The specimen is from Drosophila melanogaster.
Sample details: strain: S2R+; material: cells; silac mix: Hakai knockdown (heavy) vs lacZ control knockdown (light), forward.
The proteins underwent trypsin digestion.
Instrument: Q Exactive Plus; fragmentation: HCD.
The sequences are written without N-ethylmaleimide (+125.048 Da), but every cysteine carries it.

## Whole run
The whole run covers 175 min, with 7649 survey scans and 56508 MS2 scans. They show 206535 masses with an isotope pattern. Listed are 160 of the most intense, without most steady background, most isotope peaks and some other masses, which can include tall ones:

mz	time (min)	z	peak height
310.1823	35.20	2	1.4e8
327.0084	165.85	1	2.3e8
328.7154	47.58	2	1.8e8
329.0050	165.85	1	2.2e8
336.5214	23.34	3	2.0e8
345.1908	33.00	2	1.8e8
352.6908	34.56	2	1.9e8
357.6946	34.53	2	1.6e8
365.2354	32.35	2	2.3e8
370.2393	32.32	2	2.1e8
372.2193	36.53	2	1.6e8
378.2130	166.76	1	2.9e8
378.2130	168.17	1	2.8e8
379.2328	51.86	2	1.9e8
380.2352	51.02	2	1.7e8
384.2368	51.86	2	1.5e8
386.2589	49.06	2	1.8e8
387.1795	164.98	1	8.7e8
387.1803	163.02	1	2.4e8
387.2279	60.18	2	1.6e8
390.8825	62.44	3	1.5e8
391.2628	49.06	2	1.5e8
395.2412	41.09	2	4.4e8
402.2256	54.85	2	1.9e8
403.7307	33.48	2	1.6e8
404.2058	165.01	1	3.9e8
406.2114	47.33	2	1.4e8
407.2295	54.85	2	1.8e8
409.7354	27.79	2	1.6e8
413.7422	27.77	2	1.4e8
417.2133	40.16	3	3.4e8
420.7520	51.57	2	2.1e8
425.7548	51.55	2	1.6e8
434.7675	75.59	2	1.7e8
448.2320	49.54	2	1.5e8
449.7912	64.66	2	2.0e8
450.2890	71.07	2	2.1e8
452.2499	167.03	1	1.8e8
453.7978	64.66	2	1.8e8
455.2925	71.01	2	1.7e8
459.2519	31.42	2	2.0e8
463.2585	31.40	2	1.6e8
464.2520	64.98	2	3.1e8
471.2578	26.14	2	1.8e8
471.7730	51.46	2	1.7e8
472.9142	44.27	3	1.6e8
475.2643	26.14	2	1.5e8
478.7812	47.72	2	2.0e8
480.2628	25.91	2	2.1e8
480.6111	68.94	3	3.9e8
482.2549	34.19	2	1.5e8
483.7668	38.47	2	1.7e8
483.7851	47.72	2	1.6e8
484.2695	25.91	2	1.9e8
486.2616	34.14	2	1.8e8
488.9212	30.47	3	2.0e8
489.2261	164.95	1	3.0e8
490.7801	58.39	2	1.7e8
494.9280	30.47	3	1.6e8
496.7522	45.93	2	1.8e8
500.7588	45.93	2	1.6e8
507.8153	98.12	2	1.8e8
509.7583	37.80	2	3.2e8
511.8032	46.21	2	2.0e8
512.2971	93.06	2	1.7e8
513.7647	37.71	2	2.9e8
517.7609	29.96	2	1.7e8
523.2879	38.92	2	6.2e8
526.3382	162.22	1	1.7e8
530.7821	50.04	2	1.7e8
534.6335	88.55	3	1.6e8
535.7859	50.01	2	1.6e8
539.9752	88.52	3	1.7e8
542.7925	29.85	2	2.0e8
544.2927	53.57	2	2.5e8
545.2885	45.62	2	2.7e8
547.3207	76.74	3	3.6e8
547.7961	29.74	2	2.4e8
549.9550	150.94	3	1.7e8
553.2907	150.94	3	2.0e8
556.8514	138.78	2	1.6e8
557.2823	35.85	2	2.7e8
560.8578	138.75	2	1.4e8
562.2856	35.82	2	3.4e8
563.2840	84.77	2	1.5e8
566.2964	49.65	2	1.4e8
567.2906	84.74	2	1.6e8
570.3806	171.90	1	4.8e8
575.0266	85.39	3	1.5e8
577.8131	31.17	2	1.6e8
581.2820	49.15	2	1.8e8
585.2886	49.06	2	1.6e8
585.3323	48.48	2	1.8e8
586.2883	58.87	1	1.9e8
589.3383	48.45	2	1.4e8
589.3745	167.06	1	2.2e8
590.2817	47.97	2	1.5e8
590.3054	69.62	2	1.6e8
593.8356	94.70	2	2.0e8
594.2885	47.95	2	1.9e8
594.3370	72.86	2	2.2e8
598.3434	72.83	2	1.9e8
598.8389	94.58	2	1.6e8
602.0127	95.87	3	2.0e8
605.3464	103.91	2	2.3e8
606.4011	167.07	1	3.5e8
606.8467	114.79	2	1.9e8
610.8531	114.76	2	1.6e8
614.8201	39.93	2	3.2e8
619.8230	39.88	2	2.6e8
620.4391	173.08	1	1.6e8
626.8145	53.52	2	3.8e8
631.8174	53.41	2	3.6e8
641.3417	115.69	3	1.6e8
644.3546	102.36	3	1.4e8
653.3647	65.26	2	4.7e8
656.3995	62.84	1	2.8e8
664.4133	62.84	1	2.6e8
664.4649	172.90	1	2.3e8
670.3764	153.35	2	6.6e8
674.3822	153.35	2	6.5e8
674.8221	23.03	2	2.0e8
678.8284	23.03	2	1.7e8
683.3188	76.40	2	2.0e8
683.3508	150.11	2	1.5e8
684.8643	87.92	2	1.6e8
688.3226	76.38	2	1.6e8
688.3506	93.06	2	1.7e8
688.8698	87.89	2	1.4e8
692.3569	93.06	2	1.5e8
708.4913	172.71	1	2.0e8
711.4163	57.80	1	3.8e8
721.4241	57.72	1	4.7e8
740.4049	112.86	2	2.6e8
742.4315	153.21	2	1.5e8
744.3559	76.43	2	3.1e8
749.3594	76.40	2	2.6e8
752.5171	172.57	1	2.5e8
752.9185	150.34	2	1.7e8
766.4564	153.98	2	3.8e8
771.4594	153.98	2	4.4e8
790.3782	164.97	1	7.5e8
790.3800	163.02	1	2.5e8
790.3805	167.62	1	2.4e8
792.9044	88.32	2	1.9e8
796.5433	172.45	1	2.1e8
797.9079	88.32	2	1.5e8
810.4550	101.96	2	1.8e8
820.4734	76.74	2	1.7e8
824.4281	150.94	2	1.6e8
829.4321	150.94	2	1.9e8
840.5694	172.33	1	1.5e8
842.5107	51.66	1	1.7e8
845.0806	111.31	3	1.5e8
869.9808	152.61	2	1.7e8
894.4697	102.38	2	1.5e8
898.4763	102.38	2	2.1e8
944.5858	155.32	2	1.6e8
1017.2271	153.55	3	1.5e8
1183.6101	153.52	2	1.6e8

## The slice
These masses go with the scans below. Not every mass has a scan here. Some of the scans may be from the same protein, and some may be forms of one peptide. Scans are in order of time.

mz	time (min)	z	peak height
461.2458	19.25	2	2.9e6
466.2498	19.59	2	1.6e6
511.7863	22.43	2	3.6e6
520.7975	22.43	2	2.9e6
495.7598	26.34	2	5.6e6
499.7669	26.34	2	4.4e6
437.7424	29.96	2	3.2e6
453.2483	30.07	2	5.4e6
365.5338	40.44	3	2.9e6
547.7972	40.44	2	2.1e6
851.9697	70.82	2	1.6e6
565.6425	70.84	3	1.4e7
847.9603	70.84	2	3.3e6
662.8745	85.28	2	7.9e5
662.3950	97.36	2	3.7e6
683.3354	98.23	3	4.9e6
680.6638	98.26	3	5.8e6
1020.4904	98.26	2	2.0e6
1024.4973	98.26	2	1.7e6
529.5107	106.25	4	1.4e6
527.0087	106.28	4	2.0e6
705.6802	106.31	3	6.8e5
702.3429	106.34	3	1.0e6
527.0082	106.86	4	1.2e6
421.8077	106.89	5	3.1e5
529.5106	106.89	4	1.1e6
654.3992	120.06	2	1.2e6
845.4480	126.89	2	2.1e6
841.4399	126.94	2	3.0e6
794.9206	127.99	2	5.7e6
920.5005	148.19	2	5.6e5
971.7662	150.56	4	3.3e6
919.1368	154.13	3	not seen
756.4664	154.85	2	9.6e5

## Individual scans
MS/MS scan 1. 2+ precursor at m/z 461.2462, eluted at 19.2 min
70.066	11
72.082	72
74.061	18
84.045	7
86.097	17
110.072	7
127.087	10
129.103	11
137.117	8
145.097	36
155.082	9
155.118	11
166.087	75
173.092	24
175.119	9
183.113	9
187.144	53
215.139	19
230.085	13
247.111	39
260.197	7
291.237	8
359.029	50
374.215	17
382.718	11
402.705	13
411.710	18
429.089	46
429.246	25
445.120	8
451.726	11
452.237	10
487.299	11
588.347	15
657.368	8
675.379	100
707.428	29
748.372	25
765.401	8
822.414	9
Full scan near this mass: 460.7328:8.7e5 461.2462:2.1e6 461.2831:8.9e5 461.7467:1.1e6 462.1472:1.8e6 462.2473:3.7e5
Possible sequences:
1. VM(ox)STLAQR 99%
Interpreted peaks:
72.082: Imm-V
74.061: Imm-T
84.045: Imm-Q-NH3
86.097: Imm-L/I
175.119: y(1)+
183.113: b(2)-CH4SO+
247.111: b(2)+
374.215: y(3)+
402.705: y(7)-H2O++
411.710: y(7)++
429.246: parent-CH4SO++
452.237: parent-H2O++
487.299: y(4)+
588.347: y(5)+
657.368: y(6)-H2O+
675.379: y(6)+
822.414: y(7)+

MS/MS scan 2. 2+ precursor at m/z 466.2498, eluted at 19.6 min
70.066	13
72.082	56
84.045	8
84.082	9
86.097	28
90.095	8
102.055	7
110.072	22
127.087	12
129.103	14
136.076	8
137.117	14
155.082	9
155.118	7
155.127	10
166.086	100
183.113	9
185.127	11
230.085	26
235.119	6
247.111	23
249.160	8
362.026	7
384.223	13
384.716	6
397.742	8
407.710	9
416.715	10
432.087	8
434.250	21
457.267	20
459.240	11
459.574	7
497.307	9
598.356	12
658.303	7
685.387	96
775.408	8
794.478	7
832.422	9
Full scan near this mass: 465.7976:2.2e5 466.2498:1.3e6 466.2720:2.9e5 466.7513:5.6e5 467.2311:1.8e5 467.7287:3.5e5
Relative to scan 1, this peptide measures about 10.01 Da heavier. Recurring here: that scan's b(2)+. Moved by the same mass: that scan's y(1)+ to 185.127, y(3)+ to 384.223, y(4)+ to 497.307, y(5)+ to 598.356, y(6)+ to 685.387.
Possible sequences:
1. VM(ox)STLAQR(+10) 99%
Interpreted peaks:
72.082: Imm-V
84.045: Imm-Q-NH3
86.097: Imm-L/I
183.113: b(2)-CH4SO+
185.127: y(1)+
247.111: b(2)+
249.160: y(4)++
384.223: y(3)+
384.716: y(7)-CH4SO++
407.710: y(7)-H2O++
416.715: y(7)++
434.250: parent-CH4SO++
497.307: y(4)+
598.356: y(5)+
685.387: y(6)+
832.422: y(7)+

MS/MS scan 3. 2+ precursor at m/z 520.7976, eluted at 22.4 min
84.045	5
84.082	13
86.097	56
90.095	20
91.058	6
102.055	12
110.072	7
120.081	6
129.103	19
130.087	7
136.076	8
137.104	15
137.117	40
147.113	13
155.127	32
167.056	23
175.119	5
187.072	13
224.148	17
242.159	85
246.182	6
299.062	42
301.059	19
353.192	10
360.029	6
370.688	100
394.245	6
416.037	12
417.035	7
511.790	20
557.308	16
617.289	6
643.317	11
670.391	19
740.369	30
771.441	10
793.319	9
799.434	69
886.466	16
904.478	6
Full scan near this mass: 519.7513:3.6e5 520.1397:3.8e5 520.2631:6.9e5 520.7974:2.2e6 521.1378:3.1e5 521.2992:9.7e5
Possible sequences:
1. R(+10)VQYLESK(+8) 99%
Interpreted peaks:
84.045: Imm-E-H2O
86.097: Imm-L/I
102.055: Imm-E
136.076: Imm-Y
137.117: y(1)-H2O+
155.127: y(1)+
224.148: y(2)-H2O+
242.159: y(2)+
353.192: y(3)-H2O+
394.245: b(3)+
511.790: parent-H2O++
557.308: b(4)+
670.391: b(5)+
771.441: a(6)+
799.434: b(6)+
886.466: b(7)+

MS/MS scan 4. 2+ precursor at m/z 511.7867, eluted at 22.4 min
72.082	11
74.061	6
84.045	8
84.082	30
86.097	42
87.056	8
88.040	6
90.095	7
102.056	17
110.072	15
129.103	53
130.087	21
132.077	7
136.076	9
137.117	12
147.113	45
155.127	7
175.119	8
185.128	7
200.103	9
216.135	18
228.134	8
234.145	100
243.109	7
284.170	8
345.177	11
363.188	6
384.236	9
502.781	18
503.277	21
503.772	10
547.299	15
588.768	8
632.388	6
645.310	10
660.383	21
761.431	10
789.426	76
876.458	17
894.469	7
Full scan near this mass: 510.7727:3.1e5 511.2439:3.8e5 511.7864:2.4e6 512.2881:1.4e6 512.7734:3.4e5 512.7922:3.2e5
Possible sequences:
1. RVQYLESK 99%
Interpreted peaks:
72.082: Imm-V
84.045: Imm-E-H2O
84.082: Imm-K-NH3
86.097: Imm-L/I
102.056: Imm-E
129.103: y(1)-H2O+
130.087: y(1)-NH3+
136.076: Imm-Y
147.113: y(1)+
216.135: y(2)-H2O+
228.134: int VQ
234.145: y(2)+
345.177: y(3)-H2O+
363.188: y(3)+
384.236: b(3)+
502.781: parent-H2O++
503.277: parent-NH3++
547.299: b(4)+
632.388: a(5)+
660.383: b(5)+
761.431: a(6)+
789.426: b(6)+
876.458: b(7)+

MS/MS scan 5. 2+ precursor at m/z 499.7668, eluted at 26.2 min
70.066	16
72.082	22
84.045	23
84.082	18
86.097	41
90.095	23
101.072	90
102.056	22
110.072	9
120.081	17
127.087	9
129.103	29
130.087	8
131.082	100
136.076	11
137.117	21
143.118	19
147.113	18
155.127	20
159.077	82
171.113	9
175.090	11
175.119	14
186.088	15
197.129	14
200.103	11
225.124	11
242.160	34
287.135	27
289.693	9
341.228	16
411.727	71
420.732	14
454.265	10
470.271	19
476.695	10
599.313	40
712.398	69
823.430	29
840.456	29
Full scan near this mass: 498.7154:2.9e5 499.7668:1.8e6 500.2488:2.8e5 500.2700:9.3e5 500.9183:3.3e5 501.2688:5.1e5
Possible sequences:
1. SAQLEEVSK(+8) 99%
Interpreted peaks:
72.082: Imm-V
84.045: Imm-E-H2O
86.097: Imm-L/I
101.072: Imm-Q
102.056: Imm-E
131.082: a(2)+
137.117: y(1)-H2O+
155.127: y(1)+
159.077: b(2)+
200.103: int AQ
242.160: y(2)+
287.135: b(3)+
341.228: y(3)+
411.727: y(7)-H2O++
420.732: y(7)++
470.271: y(4)+
599.313: y(5)+
712.398: y(6)+
823.430: y(7)-NH3+
840.456: y(7)+

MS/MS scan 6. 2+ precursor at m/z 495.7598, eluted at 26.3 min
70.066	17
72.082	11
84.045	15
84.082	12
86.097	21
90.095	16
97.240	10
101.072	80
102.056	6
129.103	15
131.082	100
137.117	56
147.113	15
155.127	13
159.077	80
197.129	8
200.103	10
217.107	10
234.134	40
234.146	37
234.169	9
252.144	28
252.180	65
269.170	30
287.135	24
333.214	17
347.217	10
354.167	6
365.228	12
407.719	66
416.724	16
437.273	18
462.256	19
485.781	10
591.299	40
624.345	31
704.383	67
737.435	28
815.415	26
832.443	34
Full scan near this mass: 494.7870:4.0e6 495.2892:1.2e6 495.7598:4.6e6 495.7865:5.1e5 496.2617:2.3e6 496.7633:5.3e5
Against scan 5, the neutral mass is about 8.01 Da lighter. Shared peaks include that scan's b(2)+ and b(3)+. Moved by the same mass: scan 5's y(1)+ to 147.113, y(2)+ to 234.146, y(3)+ to 333.214, y(4)+ to 462.256, y(5)+ to 591.299.
Possible sequences:
1. SAQLEEVSK 99%
Interpreted peaks:
72.082: Imm-V
84.045: Imm-E-H2O
84.082: Imm-K-NH3
86.097: Imm-L/I
101.072: Imm-Q
102.056: Imm-E
129.103: y(1)-H2O+
131.082: a(2)+
147.113: y(1)+
159.077: b(2)+
200.103: int AQ
234.146: y(2)+
287.135: b(3)+
333.214: y(3)+
407.719: y(7)-H2O++
416.724: y(7)++
462.256: y(4)+
591.299: y(5)+
704.383: y(6)+
815.415: y(7)-NH3+
832.443: y(7)+

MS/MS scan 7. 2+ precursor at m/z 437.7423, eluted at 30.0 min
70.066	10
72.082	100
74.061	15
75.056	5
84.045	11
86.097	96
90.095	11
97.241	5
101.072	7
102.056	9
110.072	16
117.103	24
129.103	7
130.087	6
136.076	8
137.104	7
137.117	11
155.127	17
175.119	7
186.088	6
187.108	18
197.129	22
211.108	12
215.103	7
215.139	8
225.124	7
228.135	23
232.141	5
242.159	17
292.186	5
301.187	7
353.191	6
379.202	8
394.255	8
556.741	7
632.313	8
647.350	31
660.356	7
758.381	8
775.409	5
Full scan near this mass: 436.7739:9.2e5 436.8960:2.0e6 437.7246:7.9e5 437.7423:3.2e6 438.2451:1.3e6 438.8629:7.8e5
Compared with scan 3, this peptide measures about 166.11 Da lighter. Shared peaks include that scan's y(1)+ and y(2)+. Moved by the same mass: that scan's b(3)+ to 228.135 (b(2)+ here).
Possible sequences:
1. VQYLESK(+8) 98%
Interpreted peaks:
72.082: Imm-V
84.045: Imm-E-H2O
86.097: Imm-L/I
101.072: Imm-Q
102.056: Imm-E
136.076: Imm-Y
137.117: y(1)-H2O+
155.127: y(1)+
211.108: b(2)-NH3+
228.135: b(2)+
242.159: y(2)+
353.191: y(3)-H2O+
379.202: y(6)-H2O++
647.350: y(5)+
758.381: y(6)-NH3+
775.409: y(6)+

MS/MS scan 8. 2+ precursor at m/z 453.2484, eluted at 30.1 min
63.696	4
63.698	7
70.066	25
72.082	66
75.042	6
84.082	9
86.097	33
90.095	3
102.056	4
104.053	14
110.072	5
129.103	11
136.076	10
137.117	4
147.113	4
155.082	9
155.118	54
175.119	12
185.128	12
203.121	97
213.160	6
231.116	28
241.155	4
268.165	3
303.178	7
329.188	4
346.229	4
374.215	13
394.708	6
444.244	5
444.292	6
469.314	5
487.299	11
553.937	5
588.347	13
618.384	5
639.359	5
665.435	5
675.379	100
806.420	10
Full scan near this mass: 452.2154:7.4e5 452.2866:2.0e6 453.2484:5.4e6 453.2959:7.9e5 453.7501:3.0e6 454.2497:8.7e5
Relative to scan 1, the neutral mass is about 16.00 Da lighter. The peaks in common include scan 1's y(1)+, y(3)+, y(4)+, y(5)+ and y(6)+. Moved by the same mass: scan 1's b(2)+ to 231.116, y(7)+ to 806.420.
Possible sequences:
1. VMSTLAQR 99%
Interpreted peaks:
72.082: Imm-V
86.097: Imm-L/I
104.053: Imm-M
175.119: y(1)+
185.128: int LA
203.121: a(2)+
231.116: b(2)+
303.178: y(2)+
329.188: y(6)-H2O++
374.215: y(3)+
394.708: y(7)-H2O++
444.244: parent-H2O++
487.299: y(4)+
588.347: y(5)+
675.379: y(6)+
806.420: y(7)+

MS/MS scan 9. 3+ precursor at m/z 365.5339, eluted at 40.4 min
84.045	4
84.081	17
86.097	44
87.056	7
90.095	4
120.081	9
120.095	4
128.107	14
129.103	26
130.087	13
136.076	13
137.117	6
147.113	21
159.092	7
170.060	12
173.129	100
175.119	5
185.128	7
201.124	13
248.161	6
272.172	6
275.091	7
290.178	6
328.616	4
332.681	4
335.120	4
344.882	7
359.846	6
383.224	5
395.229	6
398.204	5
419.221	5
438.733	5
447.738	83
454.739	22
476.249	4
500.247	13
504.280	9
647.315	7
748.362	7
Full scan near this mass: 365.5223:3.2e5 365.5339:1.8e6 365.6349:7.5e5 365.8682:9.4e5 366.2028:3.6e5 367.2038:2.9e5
Possible sequences:
1. SIVREDFTK 99%
Interpreted peaks:
84.045: Imm-E-H2O
84.081: Imm-K-NH3
86.097: Imm-L/I
120.081: Imm-F
129.103: y(1)-H2O+
130.087: y(1)-NH3+
147.113: y(1)+
173.129: a(2)+
201.124: b(2)+
248.161: y(2)+
395.229: y(3)+
398.204: y(6)++
438.733: y(7)-H2O++
447.738: y(7)++
500.247: int VRED
504.280: y(8)++

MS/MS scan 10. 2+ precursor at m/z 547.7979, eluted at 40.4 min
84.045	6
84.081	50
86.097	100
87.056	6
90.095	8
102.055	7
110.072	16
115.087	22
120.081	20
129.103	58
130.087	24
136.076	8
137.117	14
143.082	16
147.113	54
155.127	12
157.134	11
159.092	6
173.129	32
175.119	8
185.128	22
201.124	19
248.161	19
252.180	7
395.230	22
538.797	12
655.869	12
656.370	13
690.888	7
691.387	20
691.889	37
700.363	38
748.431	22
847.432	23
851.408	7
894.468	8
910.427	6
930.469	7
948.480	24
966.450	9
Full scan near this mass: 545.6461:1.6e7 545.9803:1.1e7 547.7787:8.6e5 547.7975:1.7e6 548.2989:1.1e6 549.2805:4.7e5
The same neutral mass as scan 9, in a different charge state and at about the same time. Shared peaks include scan 9's b(2)+, y(1)+, y(2)+ and y(3)+.
Possible sequences:
1. SIVREDFTK 99%
Interpreted peaks:
84.045: Imm-E-H2O
84.081: Imm-K-NH3
86.097: Imm-L/I
102.055: Imm-E
120.081: Imm-F
129.103: y(1)-H2O+
130.087: y(1)-NH3+
147.113: y(1)+
173.129: a(2)+
201.124: b(2)+
248.161: y(2)+
395.230: y(3)+
538.797: parent-H2O++
700.363: b(6)+
847.432: b(7)+
894.468: y(7)+
930.469: b(8)-H2O+
948.480: b(8)+

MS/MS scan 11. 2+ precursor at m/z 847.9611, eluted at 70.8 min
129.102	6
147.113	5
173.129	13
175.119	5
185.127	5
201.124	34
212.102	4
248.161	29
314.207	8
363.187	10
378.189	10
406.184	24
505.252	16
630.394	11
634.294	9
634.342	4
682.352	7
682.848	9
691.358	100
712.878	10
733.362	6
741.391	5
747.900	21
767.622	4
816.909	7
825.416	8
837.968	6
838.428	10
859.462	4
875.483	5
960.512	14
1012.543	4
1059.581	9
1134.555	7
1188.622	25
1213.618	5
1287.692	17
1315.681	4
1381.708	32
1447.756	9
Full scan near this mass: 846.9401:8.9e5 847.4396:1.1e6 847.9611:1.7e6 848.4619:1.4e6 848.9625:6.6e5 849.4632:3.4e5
Possible sequences:
1. SLLPASNHLQTAVDTK 99%
Interpreted peaks:
129.102: y(1)-H2O+
147.113: y(1)+
173.129: a(2)+
201.124: b(2)+
248.161: y(2)+
314.207: b(3)+
363.187: y(3)+
634.342: y(6)+
682.352: y(13)-H2O++
682.848: y(13)-NH3++
691.358: y(13)++
747.900: y(14)++
875.483: y(8)+
1012.543: y(9)+
1213.618: y(11)+
1381.708: y(13)+
1447.756: b(14)+

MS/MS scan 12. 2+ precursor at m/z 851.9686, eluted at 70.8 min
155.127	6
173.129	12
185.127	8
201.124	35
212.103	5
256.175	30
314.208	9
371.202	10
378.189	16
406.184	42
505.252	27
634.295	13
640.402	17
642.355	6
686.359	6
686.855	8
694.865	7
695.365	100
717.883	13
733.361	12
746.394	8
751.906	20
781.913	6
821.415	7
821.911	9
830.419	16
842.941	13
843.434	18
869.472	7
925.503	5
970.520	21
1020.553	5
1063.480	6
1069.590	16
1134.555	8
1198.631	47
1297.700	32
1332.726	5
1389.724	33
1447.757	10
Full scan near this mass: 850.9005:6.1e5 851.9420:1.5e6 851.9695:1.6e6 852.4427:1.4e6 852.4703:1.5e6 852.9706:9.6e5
Against scan 11, the neutral mass is about 8.02 Da heavier. Recurring here: scan 11's b(2)+, b(3)+ and b(14)+. Shifted by that mass: scan 11's y(1)+ to 155.127, y(2)+ to 256.175, y(3)+ to 371.202, y(6)+ to 642.355, y(9)+ to 1020.553.
Possible sequences:
1. SLLPASNHLQTAVDTK(+8) 90%
Interpreted peaks:
155.127: y(1)+
173.129: a(2)+
201.124: b(2)+
256.175: y(2)+
314.208: b(3)+
371.202: y(3)+
642.355: y(6)+
686.359: y(13)-H2O++
686.855: y(13)-NH3++
695.365: y(13)++
751.906: y(14)++
1020.553: y(9)+
1332.726: b(13)+
1389.724: y(13)+
1447.757: b(14)+

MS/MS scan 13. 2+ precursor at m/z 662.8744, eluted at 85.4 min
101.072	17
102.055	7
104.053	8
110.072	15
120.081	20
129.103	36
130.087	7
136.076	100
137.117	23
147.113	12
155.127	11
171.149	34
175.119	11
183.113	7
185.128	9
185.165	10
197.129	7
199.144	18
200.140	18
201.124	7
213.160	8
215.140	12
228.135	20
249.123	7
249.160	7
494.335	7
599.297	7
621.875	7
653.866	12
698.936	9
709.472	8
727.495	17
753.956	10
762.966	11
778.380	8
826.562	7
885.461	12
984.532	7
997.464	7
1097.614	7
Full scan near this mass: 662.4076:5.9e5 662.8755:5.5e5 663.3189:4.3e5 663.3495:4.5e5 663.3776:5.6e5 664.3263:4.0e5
Possible sequences:
1. QVLVNGM(ox)LDALK(+8) 70%
Interpreted peaks:
101.072: a(1)+
104.053: Imm-M
137.117: y(1)-H2O+
155.127: y(1)+
200.140: a(2)+
228.135: b(2)+
653.866: parent-H2O++
885.461: y(8)+
984.532: y(9)+
1097.614: y(10)+

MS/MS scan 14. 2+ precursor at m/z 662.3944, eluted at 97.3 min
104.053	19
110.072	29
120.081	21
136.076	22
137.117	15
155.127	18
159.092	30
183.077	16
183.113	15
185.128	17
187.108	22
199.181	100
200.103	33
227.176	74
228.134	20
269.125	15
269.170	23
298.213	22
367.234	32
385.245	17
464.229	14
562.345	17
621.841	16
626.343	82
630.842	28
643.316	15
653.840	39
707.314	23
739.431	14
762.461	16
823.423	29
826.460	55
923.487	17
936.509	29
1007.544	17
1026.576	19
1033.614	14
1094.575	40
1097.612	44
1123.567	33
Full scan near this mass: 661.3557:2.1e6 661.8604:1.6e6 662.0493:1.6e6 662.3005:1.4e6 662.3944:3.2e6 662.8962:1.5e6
Possible sequences:
1. LIASISLPQM(ox)VK(+8) 99%
Interpreted peaks:
104.053: Imm-M
137.117: y(1)-H2O+
155.127: y(1)+
185.128: int IA
199.181: a(2)+
227.176: b(2)+
298.213: b(3)+
367.234: b(4)-H2O+
385.245: b(4)+
562.345: y(5)-CH4SO+
626.343: y(5)+
739.431: y(6)+
762.461: y(7)-CH4SO+
826.460: y(7)+
1026.576: y(9)+
1033.614: y(10)-CH4SO+
1097.612: y(10)+

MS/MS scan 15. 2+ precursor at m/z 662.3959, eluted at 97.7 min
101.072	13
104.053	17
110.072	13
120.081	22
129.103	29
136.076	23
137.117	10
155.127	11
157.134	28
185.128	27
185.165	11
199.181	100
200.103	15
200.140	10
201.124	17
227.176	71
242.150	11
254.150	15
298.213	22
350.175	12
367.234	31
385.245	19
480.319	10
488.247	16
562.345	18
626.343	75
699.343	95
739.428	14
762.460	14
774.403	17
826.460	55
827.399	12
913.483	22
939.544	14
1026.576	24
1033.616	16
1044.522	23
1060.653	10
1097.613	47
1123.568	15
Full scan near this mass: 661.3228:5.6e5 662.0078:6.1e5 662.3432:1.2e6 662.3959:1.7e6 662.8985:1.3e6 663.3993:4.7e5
The same precursor as scan 14 and at about the same time. Shared peaks include scan 14's b(3)+, b(4)+, y(1)+, y(5)+, y(6)+, y(7)+, y(9)+ and y(10)+.
Possible sequences:
1. LIASISLPQM(ox)VK(+8) 99%
Interpreted peaks:
101.072: Imm-Q
104.053: Imm-M
137.117: y(1)-H2O+
155.127: y(1)+
157.134: int IA-CO
185.128: int IA
199.181: a(2)+
201.124: int SI
227.176: b(2)+
298.213: b(3)+
367.234: b(4)-H2O+
385.245: b(4)+
480.319: b(5)-H2O+
562.345: y(5)-CH4SO+
626.343: y(5)+
739.428: y(6)+
762.460: y(7)-CH4SO+
826.460: y(7)+
939.544: y(8)+
1026.576: y(9)+
1033.616: y(10)-CH4SO+
1097.613: y(10)+

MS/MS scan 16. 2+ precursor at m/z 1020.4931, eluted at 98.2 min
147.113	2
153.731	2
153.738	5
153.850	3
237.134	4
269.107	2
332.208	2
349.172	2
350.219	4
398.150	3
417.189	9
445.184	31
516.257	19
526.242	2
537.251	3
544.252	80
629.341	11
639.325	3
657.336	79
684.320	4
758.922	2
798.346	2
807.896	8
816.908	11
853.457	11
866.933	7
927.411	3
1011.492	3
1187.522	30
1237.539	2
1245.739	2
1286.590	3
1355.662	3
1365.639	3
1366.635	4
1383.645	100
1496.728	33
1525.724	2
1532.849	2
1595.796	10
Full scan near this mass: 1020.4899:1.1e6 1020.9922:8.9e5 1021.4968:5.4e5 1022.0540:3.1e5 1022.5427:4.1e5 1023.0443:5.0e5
Possible sequences:
1. SGYHVIPVPYNEFSTSDK 99%
Interpreted peaks:
147.113: y(1)+
237.134: int HV
349.172: y(3)+
350.219: int HVI
417.189: a(4)+
445.184: b(4)+
516.257: a(5)+
526.242: b(5)-H2O+
537.251: y(5)+
544.252: b(5)+
629.341: a(6)+
639.325: b(6)-H2O+
657.336: b(6)+
684.320: y(6)+
853.457: b(8)+
866.933: y(15)++
927.411: y(8)+
1011.492: parent-H2O++
1187.522: y(10)+
1286.590: y(11)+
1365.639: y(12)-H2O+
1366.635: y(12)-H2O+ M+1
1383.645: y(12)+
1496.728: y(13)+
1595.796: y(14)+

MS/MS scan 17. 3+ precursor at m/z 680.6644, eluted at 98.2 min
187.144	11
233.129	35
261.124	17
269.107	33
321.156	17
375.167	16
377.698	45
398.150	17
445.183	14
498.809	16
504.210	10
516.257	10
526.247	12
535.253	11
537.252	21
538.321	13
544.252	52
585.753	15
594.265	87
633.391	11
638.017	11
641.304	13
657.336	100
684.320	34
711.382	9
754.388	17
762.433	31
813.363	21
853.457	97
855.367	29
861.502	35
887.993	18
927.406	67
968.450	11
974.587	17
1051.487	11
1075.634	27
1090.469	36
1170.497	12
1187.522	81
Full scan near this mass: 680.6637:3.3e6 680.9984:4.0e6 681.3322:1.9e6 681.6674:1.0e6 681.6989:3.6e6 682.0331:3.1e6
The same neutral mass as scan 16, at another charge and at about the same time. The peaks in common include scan 16's b(4)+, b(5)+, b(6)+, b(8)+, y(5)+, y(6)+, y(8)+ and y(10)+.
Possible sequences:
1. SGYHVIPVPYNEFSTSDK 99%
Interpreted peaks:
233.129: int PY-CO
261.124: int PY
375.167: int PYN
377.698: b(7)++
445.183: b(4)+
504.210: int PYNE
516.257: a(5)+
537.252: y(5)+
544.252: b(5)+
585.753: y(10)-NH3++
594.265: y(10)++
657.336: b(6)+
684.320: y(6)+
754.388: b(7)+
813.363: y(7)+
853.457: b(8)+
927.406: y(8)+
1090.469: y(9)+
1170.497: y(10)-NH3+
1187.522: y(10)+

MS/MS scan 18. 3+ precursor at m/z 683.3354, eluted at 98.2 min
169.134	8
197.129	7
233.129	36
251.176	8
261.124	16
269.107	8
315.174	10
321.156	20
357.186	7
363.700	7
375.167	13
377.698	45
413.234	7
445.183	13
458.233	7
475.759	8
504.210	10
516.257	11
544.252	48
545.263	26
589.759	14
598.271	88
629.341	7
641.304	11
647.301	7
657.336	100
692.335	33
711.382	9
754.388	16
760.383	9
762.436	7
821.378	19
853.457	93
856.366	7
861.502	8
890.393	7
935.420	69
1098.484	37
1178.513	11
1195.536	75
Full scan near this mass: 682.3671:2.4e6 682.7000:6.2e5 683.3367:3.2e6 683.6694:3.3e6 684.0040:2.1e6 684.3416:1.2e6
Compared with scan 16, the neutral mass is about 8.01 Da heavier. The peaks in common include scan 16's b(4)+, b(5)+, b(6)+ and b(8)+. Shifted by that mass: scan 16's y(3)+ to 357.186, y(5)+ to 545.263, y(6)+ to 692.335, y(8)+ to 935.420, y(10)+ to 1195.536.
Possible sequences:
1. SGYHVIPVPYNEFSTSDK(+8) 99%
Interpreted peaks:
169.134: int PV-CO
197.129: int PV
233.129: int PY-CO
261.124: int PY
357.186: y(3)+
375.167: int PYN
377.698: b(7)++
445.183: b(4)+
458.233: y(4)+
475.759: b(9)++
504.210: int PYNE
516.257: a(5)+
544.252: b(5)+
545.263: y(5)+
589.759: y(10)-NH3++
598.271: y(10)++
629.341: a(6)+
657.336: b(6)+
692.335: y(6)+
754.388: b(7)+
821.378: y(7)+
853.457: b(8)+
935.420: y(8)+
1098.484: y(9)+
1178.513: y(10)-NH3+
1195.536: y(10)+

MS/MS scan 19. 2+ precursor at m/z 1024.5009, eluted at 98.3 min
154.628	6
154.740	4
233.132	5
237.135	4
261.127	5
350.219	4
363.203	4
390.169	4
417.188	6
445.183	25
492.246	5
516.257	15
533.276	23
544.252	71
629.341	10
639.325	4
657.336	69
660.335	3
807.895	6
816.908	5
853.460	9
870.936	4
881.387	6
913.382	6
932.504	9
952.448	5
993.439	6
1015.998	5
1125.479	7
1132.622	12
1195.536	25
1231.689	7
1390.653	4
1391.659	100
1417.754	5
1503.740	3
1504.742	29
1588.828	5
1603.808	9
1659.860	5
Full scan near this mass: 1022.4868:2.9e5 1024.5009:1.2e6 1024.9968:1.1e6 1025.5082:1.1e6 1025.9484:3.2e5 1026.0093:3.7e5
Same neutral mass as scan 18, in a different charge state and at about the same time. Shared peaks include scan 18's b(4)+, b(5)+, b(6)+, b(8)+ and y(10)+.
Possible sequences:
1. SGYHVIPVPYNEFSTSDK(+8) 90%
Interpreted peaks:
237.135: int HV
350.219: int HVI
417.188: a(4)+
445.183: b(4)+
516.257: a(5)+
544.252: b(5)+
629.341: a(6)+
639.325: b(6)-H2O+
657.336: b(6)+
853.460: b(8)+
870.936: y(15)++
932.504: b(9)-H2O+
1195.536: y(10)+
1391.659: y(12)+
1503.740: b(13)+
1504.742: y(13)+
1603.808: y(14)+

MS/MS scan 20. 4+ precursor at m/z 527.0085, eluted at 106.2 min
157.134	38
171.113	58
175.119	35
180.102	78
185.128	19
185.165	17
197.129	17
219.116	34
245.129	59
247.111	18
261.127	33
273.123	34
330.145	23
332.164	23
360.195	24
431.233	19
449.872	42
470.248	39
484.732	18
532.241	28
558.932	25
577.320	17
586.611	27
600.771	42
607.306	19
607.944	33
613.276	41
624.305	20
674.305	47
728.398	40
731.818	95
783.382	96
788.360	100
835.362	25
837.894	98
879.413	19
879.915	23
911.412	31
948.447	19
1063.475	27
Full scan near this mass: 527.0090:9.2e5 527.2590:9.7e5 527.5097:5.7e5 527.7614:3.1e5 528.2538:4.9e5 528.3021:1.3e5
Possible sequences:
1. VALM(ox)VIDFHDICHGTHR 99%
Interpreted peaks:
157.134: int AL-CO
171.113: b(2)+
175.119: y(1)+
185.128: int AL
219.116: int M(ox)V-CO
247.111: int M(ox)V
261.127: int LM(ox)
332.164: int ALM(ox)
360.195: int LM(ox)V
431.233: b(4)+
449.872: y(10)+++
470.248: y(4)+
532.241: y(8)++
558.932: y(13)+++
600.771: y(9)++
607.306: y(5)+
607.944: y(14)+++
674.305: y(10)++
731.818: y(11)++
788.360: y(12)++
835.362: y(6)+
837.894: y(13)++
879.413: y(14)-CH4SO++
879.915: y(14)-CH4SO++ M+1
911.412: y(14)++
948.447: y(7)+
1063.475: y(8)+

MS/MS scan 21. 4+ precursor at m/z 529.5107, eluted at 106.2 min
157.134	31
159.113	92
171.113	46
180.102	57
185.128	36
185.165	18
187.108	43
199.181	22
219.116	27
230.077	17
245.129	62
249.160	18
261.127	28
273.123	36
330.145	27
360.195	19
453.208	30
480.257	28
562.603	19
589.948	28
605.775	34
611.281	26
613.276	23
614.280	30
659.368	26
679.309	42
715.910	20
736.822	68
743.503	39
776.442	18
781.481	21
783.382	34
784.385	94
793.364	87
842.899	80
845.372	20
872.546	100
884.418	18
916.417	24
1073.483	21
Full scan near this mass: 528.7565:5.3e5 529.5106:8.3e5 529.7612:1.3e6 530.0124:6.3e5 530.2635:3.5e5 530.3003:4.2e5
Relative to scan 20, this peptide measures about 10.01 Da heavier. The peaks in common include that scan's b(2)+. Moved by the same mass, divided by the ion's charge: that scan's y(1)+ to 185.128, y(4)+ to 480.257, y(6)+ to 845.372, y(8)+ to 1073.483, y(9)++ to 605.775.
Possible sequences:
1. VALM(ox)VIDFHDICHGTHR(+10) 99%
Interpreted peaks:
171.113: b(2)+
185.128: y(1)+
360.195: int LM(ox)V
453.208: y(10)+++
480.257: y(4)+
605.775: y(9)++
611.281: y(14)+++
679.309: y(10)++
736.822: y(11)++
793.364: y(12)++
842.899: y(13)++
845.372: y(6)+
884.418: y(14)-CH4SO++
916.417: y(14)++
1073.483: y(8)+

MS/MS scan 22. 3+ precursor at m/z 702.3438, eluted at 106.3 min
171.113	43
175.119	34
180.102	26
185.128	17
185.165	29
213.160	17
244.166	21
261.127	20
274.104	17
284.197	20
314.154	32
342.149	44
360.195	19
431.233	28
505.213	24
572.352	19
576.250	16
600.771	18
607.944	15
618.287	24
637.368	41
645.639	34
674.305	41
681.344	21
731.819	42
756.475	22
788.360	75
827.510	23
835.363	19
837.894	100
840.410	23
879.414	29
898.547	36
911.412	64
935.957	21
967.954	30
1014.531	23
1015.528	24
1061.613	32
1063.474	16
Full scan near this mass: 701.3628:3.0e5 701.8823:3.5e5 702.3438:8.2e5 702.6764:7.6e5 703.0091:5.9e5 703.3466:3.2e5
The same neutral mass as scan 20, in a different charge state and at about the same time. The peaks in common include that scan's y(8)+, y(9)++, y(10)++, y(11)++, y(12)++, y(13)++, y(14)++ and y(14)+++.
Possible sequences:
1. VALM(ox)VIDFHDICHGTHR 99%
Interpreted peaks:
171.113: b(2)+
175.119: y(1)+
185.128: int AL
185.165: int VI-CO
213.160: int VI
261.127: int LM(ox)
284.197: b(3)+
314.154: int IC-CO
342.149: int IC
360.195: int LM(ox)V
431.233: b(4)+
600.771: y(9)++
607.944: y(14)+++
645.639: y(15)+++
674.305: y(10)++
731.819: y(11)++
788.360: y(12)++
835.363: y(6)+
837.894: y(13)++
879.414: y(14)-CH4SO++
911.412: y(14)++
935.957: y(15)-CH4SO++
967.954: y(15)++
1063.474: y(8)+

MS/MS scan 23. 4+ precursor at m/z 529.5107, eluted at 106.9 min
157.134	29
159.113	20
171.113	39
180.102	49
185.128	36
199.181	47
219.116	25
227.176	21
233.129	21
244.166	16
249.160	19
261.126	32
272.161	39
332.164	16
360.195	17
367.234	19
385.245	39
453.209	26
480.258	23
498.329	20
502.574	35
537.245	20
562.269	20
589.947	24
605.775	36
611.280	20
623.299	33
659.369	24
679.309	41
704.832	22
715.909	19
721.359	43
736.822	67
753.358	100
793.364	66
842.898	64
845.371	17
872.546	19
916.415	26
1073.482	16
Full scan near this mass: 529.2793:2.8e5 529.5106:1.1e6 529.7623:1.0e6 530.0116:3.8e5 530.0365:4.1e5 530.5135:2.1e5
Same precursor as scan 21. The peaks in common include scan 21's y(9)++, y(10)++, y(10)+++, y(11)++, y(12)++, y(13)++, y(14)++ and y(14)+++.
Possible sequences:
1. VALM(ox)VIDFHDICHGTHR(+10) 99%
Interpreted peaks:
171.113: b(2)+
185.128: y(1)+
261.126: int LM(ox)
332.164: int ALM(ox)
360.195: int LM(ox)V
367.234: b(4)-CH4SO+
453.209: y(10)+++
480.258: y(4)+
537.245: y(8)++
562.269: y(13)+++
605.775: y(9)++
611.280: y(14)+++
679.309: y(10)++
736.822: y(11)++
793.364: y(12)++
842.898: y(13)++
845.371: y(6)+
916.415: y(14)++
1073.482: y(8)+

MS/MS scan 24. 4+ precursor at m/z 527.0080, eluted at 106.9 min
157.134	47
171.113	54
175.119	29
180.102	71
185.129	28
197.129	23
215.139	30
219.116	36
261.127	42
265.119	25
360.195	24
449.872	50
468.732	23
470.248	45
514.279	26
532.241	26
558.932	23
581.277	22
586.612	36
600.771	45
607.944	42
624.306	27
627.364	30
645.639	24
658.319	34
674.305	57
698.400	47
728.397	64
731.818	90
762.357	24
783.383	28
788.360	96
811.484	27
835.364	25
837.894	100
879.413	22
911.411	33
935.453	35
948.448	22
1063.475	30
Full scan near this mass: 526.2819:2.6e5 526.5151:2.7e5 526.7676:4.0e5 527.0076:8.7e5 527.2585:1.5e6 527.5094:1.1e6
Same precursor as scan 20. Recurring here: scan 20's y(10)++, y(10)+++, y(11)++, y(12)++, y(13)++, y(13)+++, y(14)++ and y(14)+++.
Possible sequences:
1. VALM(ox)VIDFHDICHGTHR 99%
Interpreted peaks:
157.134: int AL-CO
171.113: b(2)+
175.119: y(1)+
185.129: int AL
261.127: int LM(ox)
360.195: int LM(ox)V
449.872: y(10)+++
470.248: y(4)+
532.241: y(8)++
558.932: y(13)+++
600.771: y(9)++
607.944: y(14)+++
645.639: y(15)+++
674.305: y(10)++
731.818: y(11)++
788.360: y(12)++
835.364: y(6)+
837.894: y(13)++
879.413: y(14)-CH4SO++
911.411: y(14)++
948.448: y(7)+
1063.475: y(8)+

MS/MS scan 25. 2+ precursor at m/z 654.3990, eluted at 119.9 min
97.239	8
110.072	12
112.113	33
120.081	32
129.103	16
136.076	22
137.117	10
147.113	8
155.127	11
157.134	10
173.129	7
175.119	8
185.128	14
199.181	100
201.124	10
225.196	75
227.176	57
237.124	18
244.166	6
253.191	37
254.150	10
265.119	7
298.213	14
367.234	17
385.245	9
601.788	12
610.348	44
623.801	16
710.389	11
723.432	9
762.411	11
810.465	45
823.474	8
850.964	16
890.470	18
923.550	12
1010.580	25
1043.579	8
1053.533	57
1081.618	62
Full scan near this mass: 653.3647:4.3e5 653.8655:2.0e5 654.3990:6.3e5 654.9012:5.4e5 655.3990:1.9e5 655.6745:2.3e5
Compared with scan 14, the neutral mass is about 15.99 Da lighter. Recurring here: that scan's b(2)+, b(3)+, b(4)+ and y(1)+. Shifted by that mass: scan 14's y(5)+ to 610.348, y(6)+ to 723.432, y(7)+ to 810.465, y(9)+ to 1010.580, y(10)+ to 1081.618.
Possible sequences:
1. LIASISLPQMVK(+8) 99%
Interpreted peaks:
137.117: y(1)-H2O+
155.127: y(1)+
157.134: int IA-CO
173.129: int SI-CO
185.128: int IA
199.181: a(2)+
201.124: int SI
227.176: b(2)+
298.213: b(3)+
367.234: b(4)-H2O+
385.245: b(4)+
610.348: y(5)+
723.432: y(6)+
810.465: y(7)+
923.550: b(9)+
1010.580: y(9)+
1081.618: y(10)+

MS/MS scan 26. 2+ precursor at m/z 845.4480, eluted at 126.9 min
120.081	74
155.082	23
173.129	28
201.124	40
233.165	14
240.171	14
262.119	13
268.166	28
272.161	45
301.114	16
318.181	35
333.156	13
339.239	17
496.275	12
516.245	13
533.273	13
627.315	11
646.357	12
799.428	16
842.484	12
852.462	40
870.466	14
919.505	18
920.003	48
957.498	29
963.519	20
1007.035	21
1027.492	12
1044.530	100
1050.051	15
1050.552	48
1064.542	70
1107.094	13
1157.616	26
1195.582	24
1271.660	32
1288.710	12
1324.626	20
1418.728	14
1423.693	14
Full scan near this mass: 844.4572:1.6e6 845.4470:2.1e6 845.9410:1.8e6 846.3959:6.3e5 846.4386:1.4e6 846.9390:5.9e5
Possible sequences:
1. SLAFNISSASESLDLK(+8) 99%
Interpreted peaks:
120.081: Imm-F
173.129: a(2)+
201.124: b(2)+
262.119: int FN
272.161: b(3)+
333.156: int AFN
516.245: b(5)-NH3+
533.273: b(5)+
646.357: b(6)+
799.428: y(7)+
852.462: y(8)-H2O+
870.466: y(8)+
957.498: y(9)+
1044.530: y(10)+
1157.616: y(11)+
1271.660: y(12)+
1418.728: y(13)+

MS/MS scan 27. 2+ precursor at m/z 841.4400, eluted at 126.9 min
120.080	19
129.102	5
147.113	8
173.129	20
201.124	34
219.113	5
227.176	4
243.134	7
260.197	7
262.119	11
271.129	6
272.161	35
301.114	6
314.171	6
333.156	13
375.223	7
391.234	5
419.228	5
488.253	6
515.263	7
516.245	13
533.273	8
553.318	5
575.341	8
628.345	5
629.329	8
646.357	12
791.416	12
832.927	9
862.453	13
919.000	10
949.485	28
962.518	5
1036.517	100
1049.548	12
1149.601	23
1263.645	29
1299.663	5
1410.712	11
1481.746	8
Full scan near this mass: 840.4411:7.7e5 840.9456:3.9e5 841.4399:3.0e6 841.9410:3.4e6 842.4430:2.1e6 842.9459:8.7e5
Relative to scan 26, this peptide measures about 8.02 Da lighter. Shared peaks include scan 26's b(2)+, b(3)+, b(5)+ and b(6)+. Moved by the same mass: that scan's y(7)+ to 791.416, y(8)+ to 862.453, y(9)+ to 949.485, y(10)+ to 1036.517, y(11)+ to 1149.601.
Possible sequences:
1. SLAFNISSASESLDLK 99%
Interpreted peaks:
120.080: Imm-F
129.102: y(1)-H2O+
147.113: y(1)+
173.129: a(2)+
201.124: b(2)+
219.113: int AF
260.197: y(2)+
262.119: int FN
272.161: b(3)+
333.156: int AFN
375.223: y(3)+
391.234: a(4)+
419.228: b(4)+
515.263: b(5)-H2O+
516.245: b(5)-NH3+
533.273: b(5)+
575.341: y(5)+
628.345: b(6)-H2O+
629.329: b(6)-NH3+
646.357: b(6)+
791.416: y(7)+
832.927: parent-NH3++
862.453: y(8)+
949.485: y(9)+
1036.517: y(10)+
1149.601: y(11)+
1263.645: y(12)+
1410.712: y(13)+
1481.746: y(14)+

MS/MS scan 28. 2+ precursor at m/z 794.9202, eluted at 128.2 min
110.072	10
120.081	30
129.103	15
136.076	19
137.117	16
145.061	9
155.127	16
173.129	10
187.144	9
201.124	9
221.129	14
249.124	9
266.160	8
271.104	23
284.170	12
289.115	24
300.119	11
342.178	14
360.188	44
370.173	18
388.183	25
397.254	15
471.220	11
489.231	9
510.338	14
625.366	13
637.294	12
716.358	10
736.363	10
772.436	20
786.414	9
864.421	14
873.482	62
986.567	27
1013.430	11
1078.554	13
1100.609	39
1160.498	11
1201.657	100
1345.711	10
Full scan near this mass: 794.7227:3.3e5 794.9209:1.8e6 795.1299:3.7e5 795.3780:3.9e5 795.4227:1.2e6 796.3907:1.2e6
Possible sequences:
1. SGSGVTNLTFDLLEK(+8) 99%
Interpreted peaks:
120.081: Imm-F
137.117: y(1)-H2O+
145.061: b(2)+
155.127: y(1)+
173.129: int VT-CO
201.124: int VT
221.129: int TF-CO
249.124: int TF
266.160: y(2)-H2O+
271.104: b(4)-H2O+
284.170: y(2)+
289.115: b(4)+
360.188: a(5)+
370.173: b(5)-H2O+
388.183: b(5)+
397.254: y(3)+
471.220: b(6)-H2O+
489.231: b(6)+
510.338: y(4)+
625.366: y(5)+
716.358: b(8)+
772.436: y(6)+
786.414: parent-NH3++
873.482: y(7)+
986.567: y(8)+
1100.609: y(9)+
1201.657: y(10)+

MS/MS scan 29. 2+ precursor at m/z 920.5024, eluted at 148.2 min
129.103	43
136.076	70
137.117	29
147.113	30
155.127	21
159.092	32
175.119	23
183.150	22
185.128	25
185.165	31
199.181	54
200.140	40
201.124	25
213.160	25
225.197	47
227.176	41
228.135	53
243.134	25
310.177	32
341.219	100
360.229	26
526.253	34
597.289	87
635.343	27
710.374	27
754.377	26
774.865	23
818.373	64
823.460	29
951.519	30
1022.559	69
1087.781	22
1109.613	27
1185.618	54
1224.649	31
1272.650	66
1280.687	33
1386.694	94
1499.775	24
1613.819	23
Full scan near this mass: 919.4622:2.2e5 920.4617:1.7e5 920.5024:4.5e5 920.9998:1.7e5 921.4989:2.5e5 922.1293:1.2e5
Possible sequences:
1. LLNLNSYAQLIATDYK 99%
Interpreted peaks:
129.103: y(1)-H2O+
136.076: Imm-Y
147.113: y(1)+
185.128: int IA
199.181: a(2)+
200.140: int LN-CO
227.176: b(2)+
228.135: int LN
310.177: y(2)+
341.219: b(3)+
526.253: y(4)+
597.289: y(5)+
710.374: y(6)+
823.460: y(7)+
951.519: y(8)+
1022.559: y(9)+
1185.618: y(10)+
1272.650: y(11)+
1386.694: y(12)+
1499.775: y(13)+
1613.819: y(14)+

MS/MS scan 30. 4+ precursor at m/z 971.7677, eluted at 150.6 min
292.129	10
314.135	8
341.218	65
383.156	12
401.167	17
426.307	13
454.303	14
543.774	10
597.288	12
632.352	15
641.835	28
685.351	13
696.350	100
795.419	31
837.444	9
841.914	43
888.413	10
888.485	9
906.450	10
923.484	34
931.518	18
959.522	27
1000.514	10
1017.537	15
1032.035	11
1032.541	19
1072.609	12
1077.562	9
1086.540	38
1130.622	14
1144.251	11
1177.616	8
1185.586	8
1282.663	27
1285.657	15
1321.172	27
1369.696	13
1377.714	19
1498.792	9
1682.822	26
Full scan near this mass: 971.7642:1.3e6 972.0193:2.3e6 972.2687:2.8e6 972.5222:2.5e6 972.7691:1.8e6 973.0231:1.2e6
Possible sequences:
1. LLNLNSYAQLIATDYKGPLLPTDSPVYQVPM(ox)AHPK 90%
Interpreted peaks:
292.129: int YQ
314.135: int PTD
341.218: b(3)+
401.167: int PTDS
426.307: a(4)+
454.303: b(4)+
543.774: y(9)++
597.288: int PTDSPV
632.352: y(6)-CH4SO+
641.835: y(11)++
685.351: y(12)++
696.350: y(6)+
795.419: y(7)+
841.914: y(15)++
906.450: y(8)-NH3+
923.484: y(8)+
1000.514: b(9)-NH3+
1017.537: b(9)+
1032.035: y(19)++
1032.541: y(19)++ M+1
1086.540: y(9)+
1130.622: b(10)+
1144.251: y(31)+++
1177.616: y(21)++
1282.663: y(11)+
1285.657: y(23)++
1321.172: y(24)++
1369.696: y(12)+
1377.714: y(25)++
1682.822: y(15)+

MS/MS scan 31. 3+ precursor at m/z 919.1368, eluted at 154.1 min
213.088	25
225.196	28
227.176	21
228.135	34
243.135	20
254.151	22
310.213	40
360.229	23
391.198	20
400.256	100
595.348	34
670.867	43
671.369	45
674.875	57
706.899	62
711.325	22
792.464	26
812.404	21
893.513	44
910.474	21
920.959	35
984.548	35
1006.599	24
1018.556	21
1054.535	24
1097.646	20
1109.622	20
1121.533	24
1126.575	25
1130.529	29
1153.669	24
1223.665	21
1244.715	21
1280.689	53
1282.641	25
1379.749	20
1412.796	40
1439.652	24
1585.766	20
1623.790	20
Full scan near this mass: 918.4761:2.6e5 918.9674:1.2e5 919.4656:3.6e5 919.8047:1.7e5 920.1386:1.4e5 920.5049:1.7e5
Possible sequences:
1. NSEICRPQDLSAYFLTSALLNFK 60%
Interpreted peaks:
391.198: y(3)-NH3+
711.325: b(12)-H2O++
792.464: y(7)+
893.513: y(8)+
1006.599: y(9)+
1153.669: y(10)+

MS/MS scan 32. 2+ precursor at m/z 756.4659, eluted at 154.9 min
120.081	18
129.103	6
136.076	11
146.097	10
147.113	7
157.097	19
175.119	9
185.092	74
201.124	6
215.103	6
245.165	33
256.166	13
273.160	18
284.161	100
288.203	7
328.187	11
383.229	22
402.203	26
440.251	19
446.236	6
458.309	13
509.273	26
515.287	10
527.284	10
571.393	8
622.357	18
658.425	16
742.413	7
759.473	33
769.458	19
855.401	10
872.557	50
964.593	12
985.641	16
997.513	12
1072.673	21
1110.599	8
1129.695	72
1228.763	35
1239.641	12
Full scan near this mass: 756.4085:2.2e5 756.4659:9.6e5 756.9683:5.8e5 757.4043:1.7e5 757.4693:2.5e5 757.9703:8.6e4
Possible sequences:
1. (+26)-SAVVGSIITSLGILR 90%
Interpreted peaks:
157.097: a(2)+
175.119: y(1)+
185.092: b(2)+
201.124: int SI
256.166: a(3)+
284.161: b(3)+
288.203: y(2)+
383.229: b(4)+
440.251: b(5)+
458.309: y(4)+
509.273: b(6)-H2O+
527.284: b(6)+
571.393: y(5)+
622.357: b(7)-H2O+
658.425: y(6)+
759.473: y(7)+
872.557: y(8)+
985.641: y(9)+
1072.673: y(10)+
1129.695: y(11)+
1228.763: y(12)+

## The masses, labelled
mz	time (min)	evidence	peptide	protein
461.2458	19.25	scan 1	VM(ox)STLAQR	GH07286p (Q9VD14)
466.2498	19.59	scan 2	VM(ox)STLAQR(+10)	GH07286p (Q9VD14)
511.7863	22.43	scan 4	RVQYLESK	GH07286p (Q9VD14)
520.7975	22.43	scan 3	R(+10)VQYLESK(+8)	GH07286p (Q9VD14)
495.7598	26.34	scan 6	SAQLEEVSK	GH07286p (Q9VD14)
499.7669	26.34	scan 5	SAQLEEVSK(+8)	GH07286p (Q9VD14)
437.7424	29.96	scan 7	VQYLESK(+8)	GH07286p (Q9VD14)
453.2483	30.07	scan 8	VMSTLAQR	GH07286p (Q9VD14)
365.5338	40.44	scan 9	SIVREDFTK	GH07286p (Q9VD14)
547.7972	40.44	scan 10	SIVREDFTK	GH07286p (Q9VD14)
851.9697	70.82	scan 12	SLLPASNHLQTAVDTK(+8)	GH07286p (Q9VD14)
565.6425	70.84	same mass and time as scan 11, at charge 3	SLLPASNHLQTAVDTK	GH07286p (Q9VD14)
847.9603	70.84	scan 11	SLLPASNHLQTAVDTK	GH07286p (Q9VD14)
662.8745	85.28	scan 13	QVLVNGM(ox)LDALK(+8) (uncertain)	GH07286p (Q9VD14), if the peptide is right
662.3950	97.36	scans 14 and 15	LIASISLPQM(ox)VK(+8)	GH07286p (Q9VD14)
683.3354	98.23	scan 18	SGYHVIPVPYNEFSTSDK(+8)	GH07286p (Q9VD14)
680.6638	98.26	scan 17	SGYHVIPVPYNEFSTSDK	GH07286p (Q9VD14)
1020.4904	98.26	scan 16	SGYHVIPVPYNEFSTSDK	GH07286p (Q9VD14)
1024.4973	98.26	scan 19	SGYHVIPVPYNEFSTSDK(+8)	GH07286p (Q9VD14)
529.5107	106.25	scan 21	VALM(ox)VIDFHDICHGTHR(+10)	GH07286p (Q9VD14)
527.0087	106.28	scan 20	VALM(ox)VIDFHDICHGTHR	GH07286p (Q9VD14)
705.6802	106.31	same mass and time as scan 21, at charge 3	VALM(ox)VIDFHDICHGTHR(+10)	GH07286p (Q9VD14)
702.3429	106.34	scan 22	VALM(ox)VIDFHDICHGTHR	GH07286p (Q9VD14)
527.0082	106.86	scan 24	VALM(ox)VIDFHDICHGTHR	GH07286p (Q9VD14)
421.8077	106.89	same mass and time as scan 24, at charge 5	VALM(ox)VIDFHDICHGTHR	GH07286p (Q9VD14)
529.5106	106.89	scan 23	VALM(ox)VIDFHDICHGTHR(+10)	GH07286p (Q9VD14)
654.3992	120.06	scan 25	LIASISLPQMVK(+8)	GH07286p (Q9VD14)
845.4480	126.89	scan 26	SLAFNISSASESLDLK(+8)	GH07286p (Q9VD14)
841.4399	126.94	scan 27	SLAFNISSASESLDLK	GH07286p (Q9VD14)
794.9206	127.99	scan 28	SGSGVTNLTFDLLEK(+8)	GH07286p (Q9VD14)
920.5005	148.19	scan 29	LLNLNSYAQLIATDYK	GH07286p (Q9VD14)
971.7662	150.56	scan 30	LLNLNSYAQLIATDYKGPLLPTDSPVYQVPM(ox)AHPK	GH07286p (Q9VD14)
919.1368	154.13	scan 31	NSEICRPQDLSAYFLTSALLNFK (uncertain)	GH07286p (Q9VD14), if the peptide is right
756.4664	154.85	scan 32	(+26)-SAVVGSIITSLGILR	GH07286p (Q9VD14)

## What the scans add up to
- Scans 1, 2, 3, 4, 5, 6, 7, 8, 9, 10, 11, 12, 14, 15, 16, 17, 18, 19, 20, 21, 22, 23, 24, 25, 26, 27, 28, 29, 30 and 32: 14 peptides of GH07286p (Dmel\CG13850, Q9VD14). These scans cover residues 196-215, 225-240, 278-292, 332-340, 345-353, 402-436, 451-466, 496-545 and 549-556 of its 564 residues. Scans 13 and 31 may belong here too.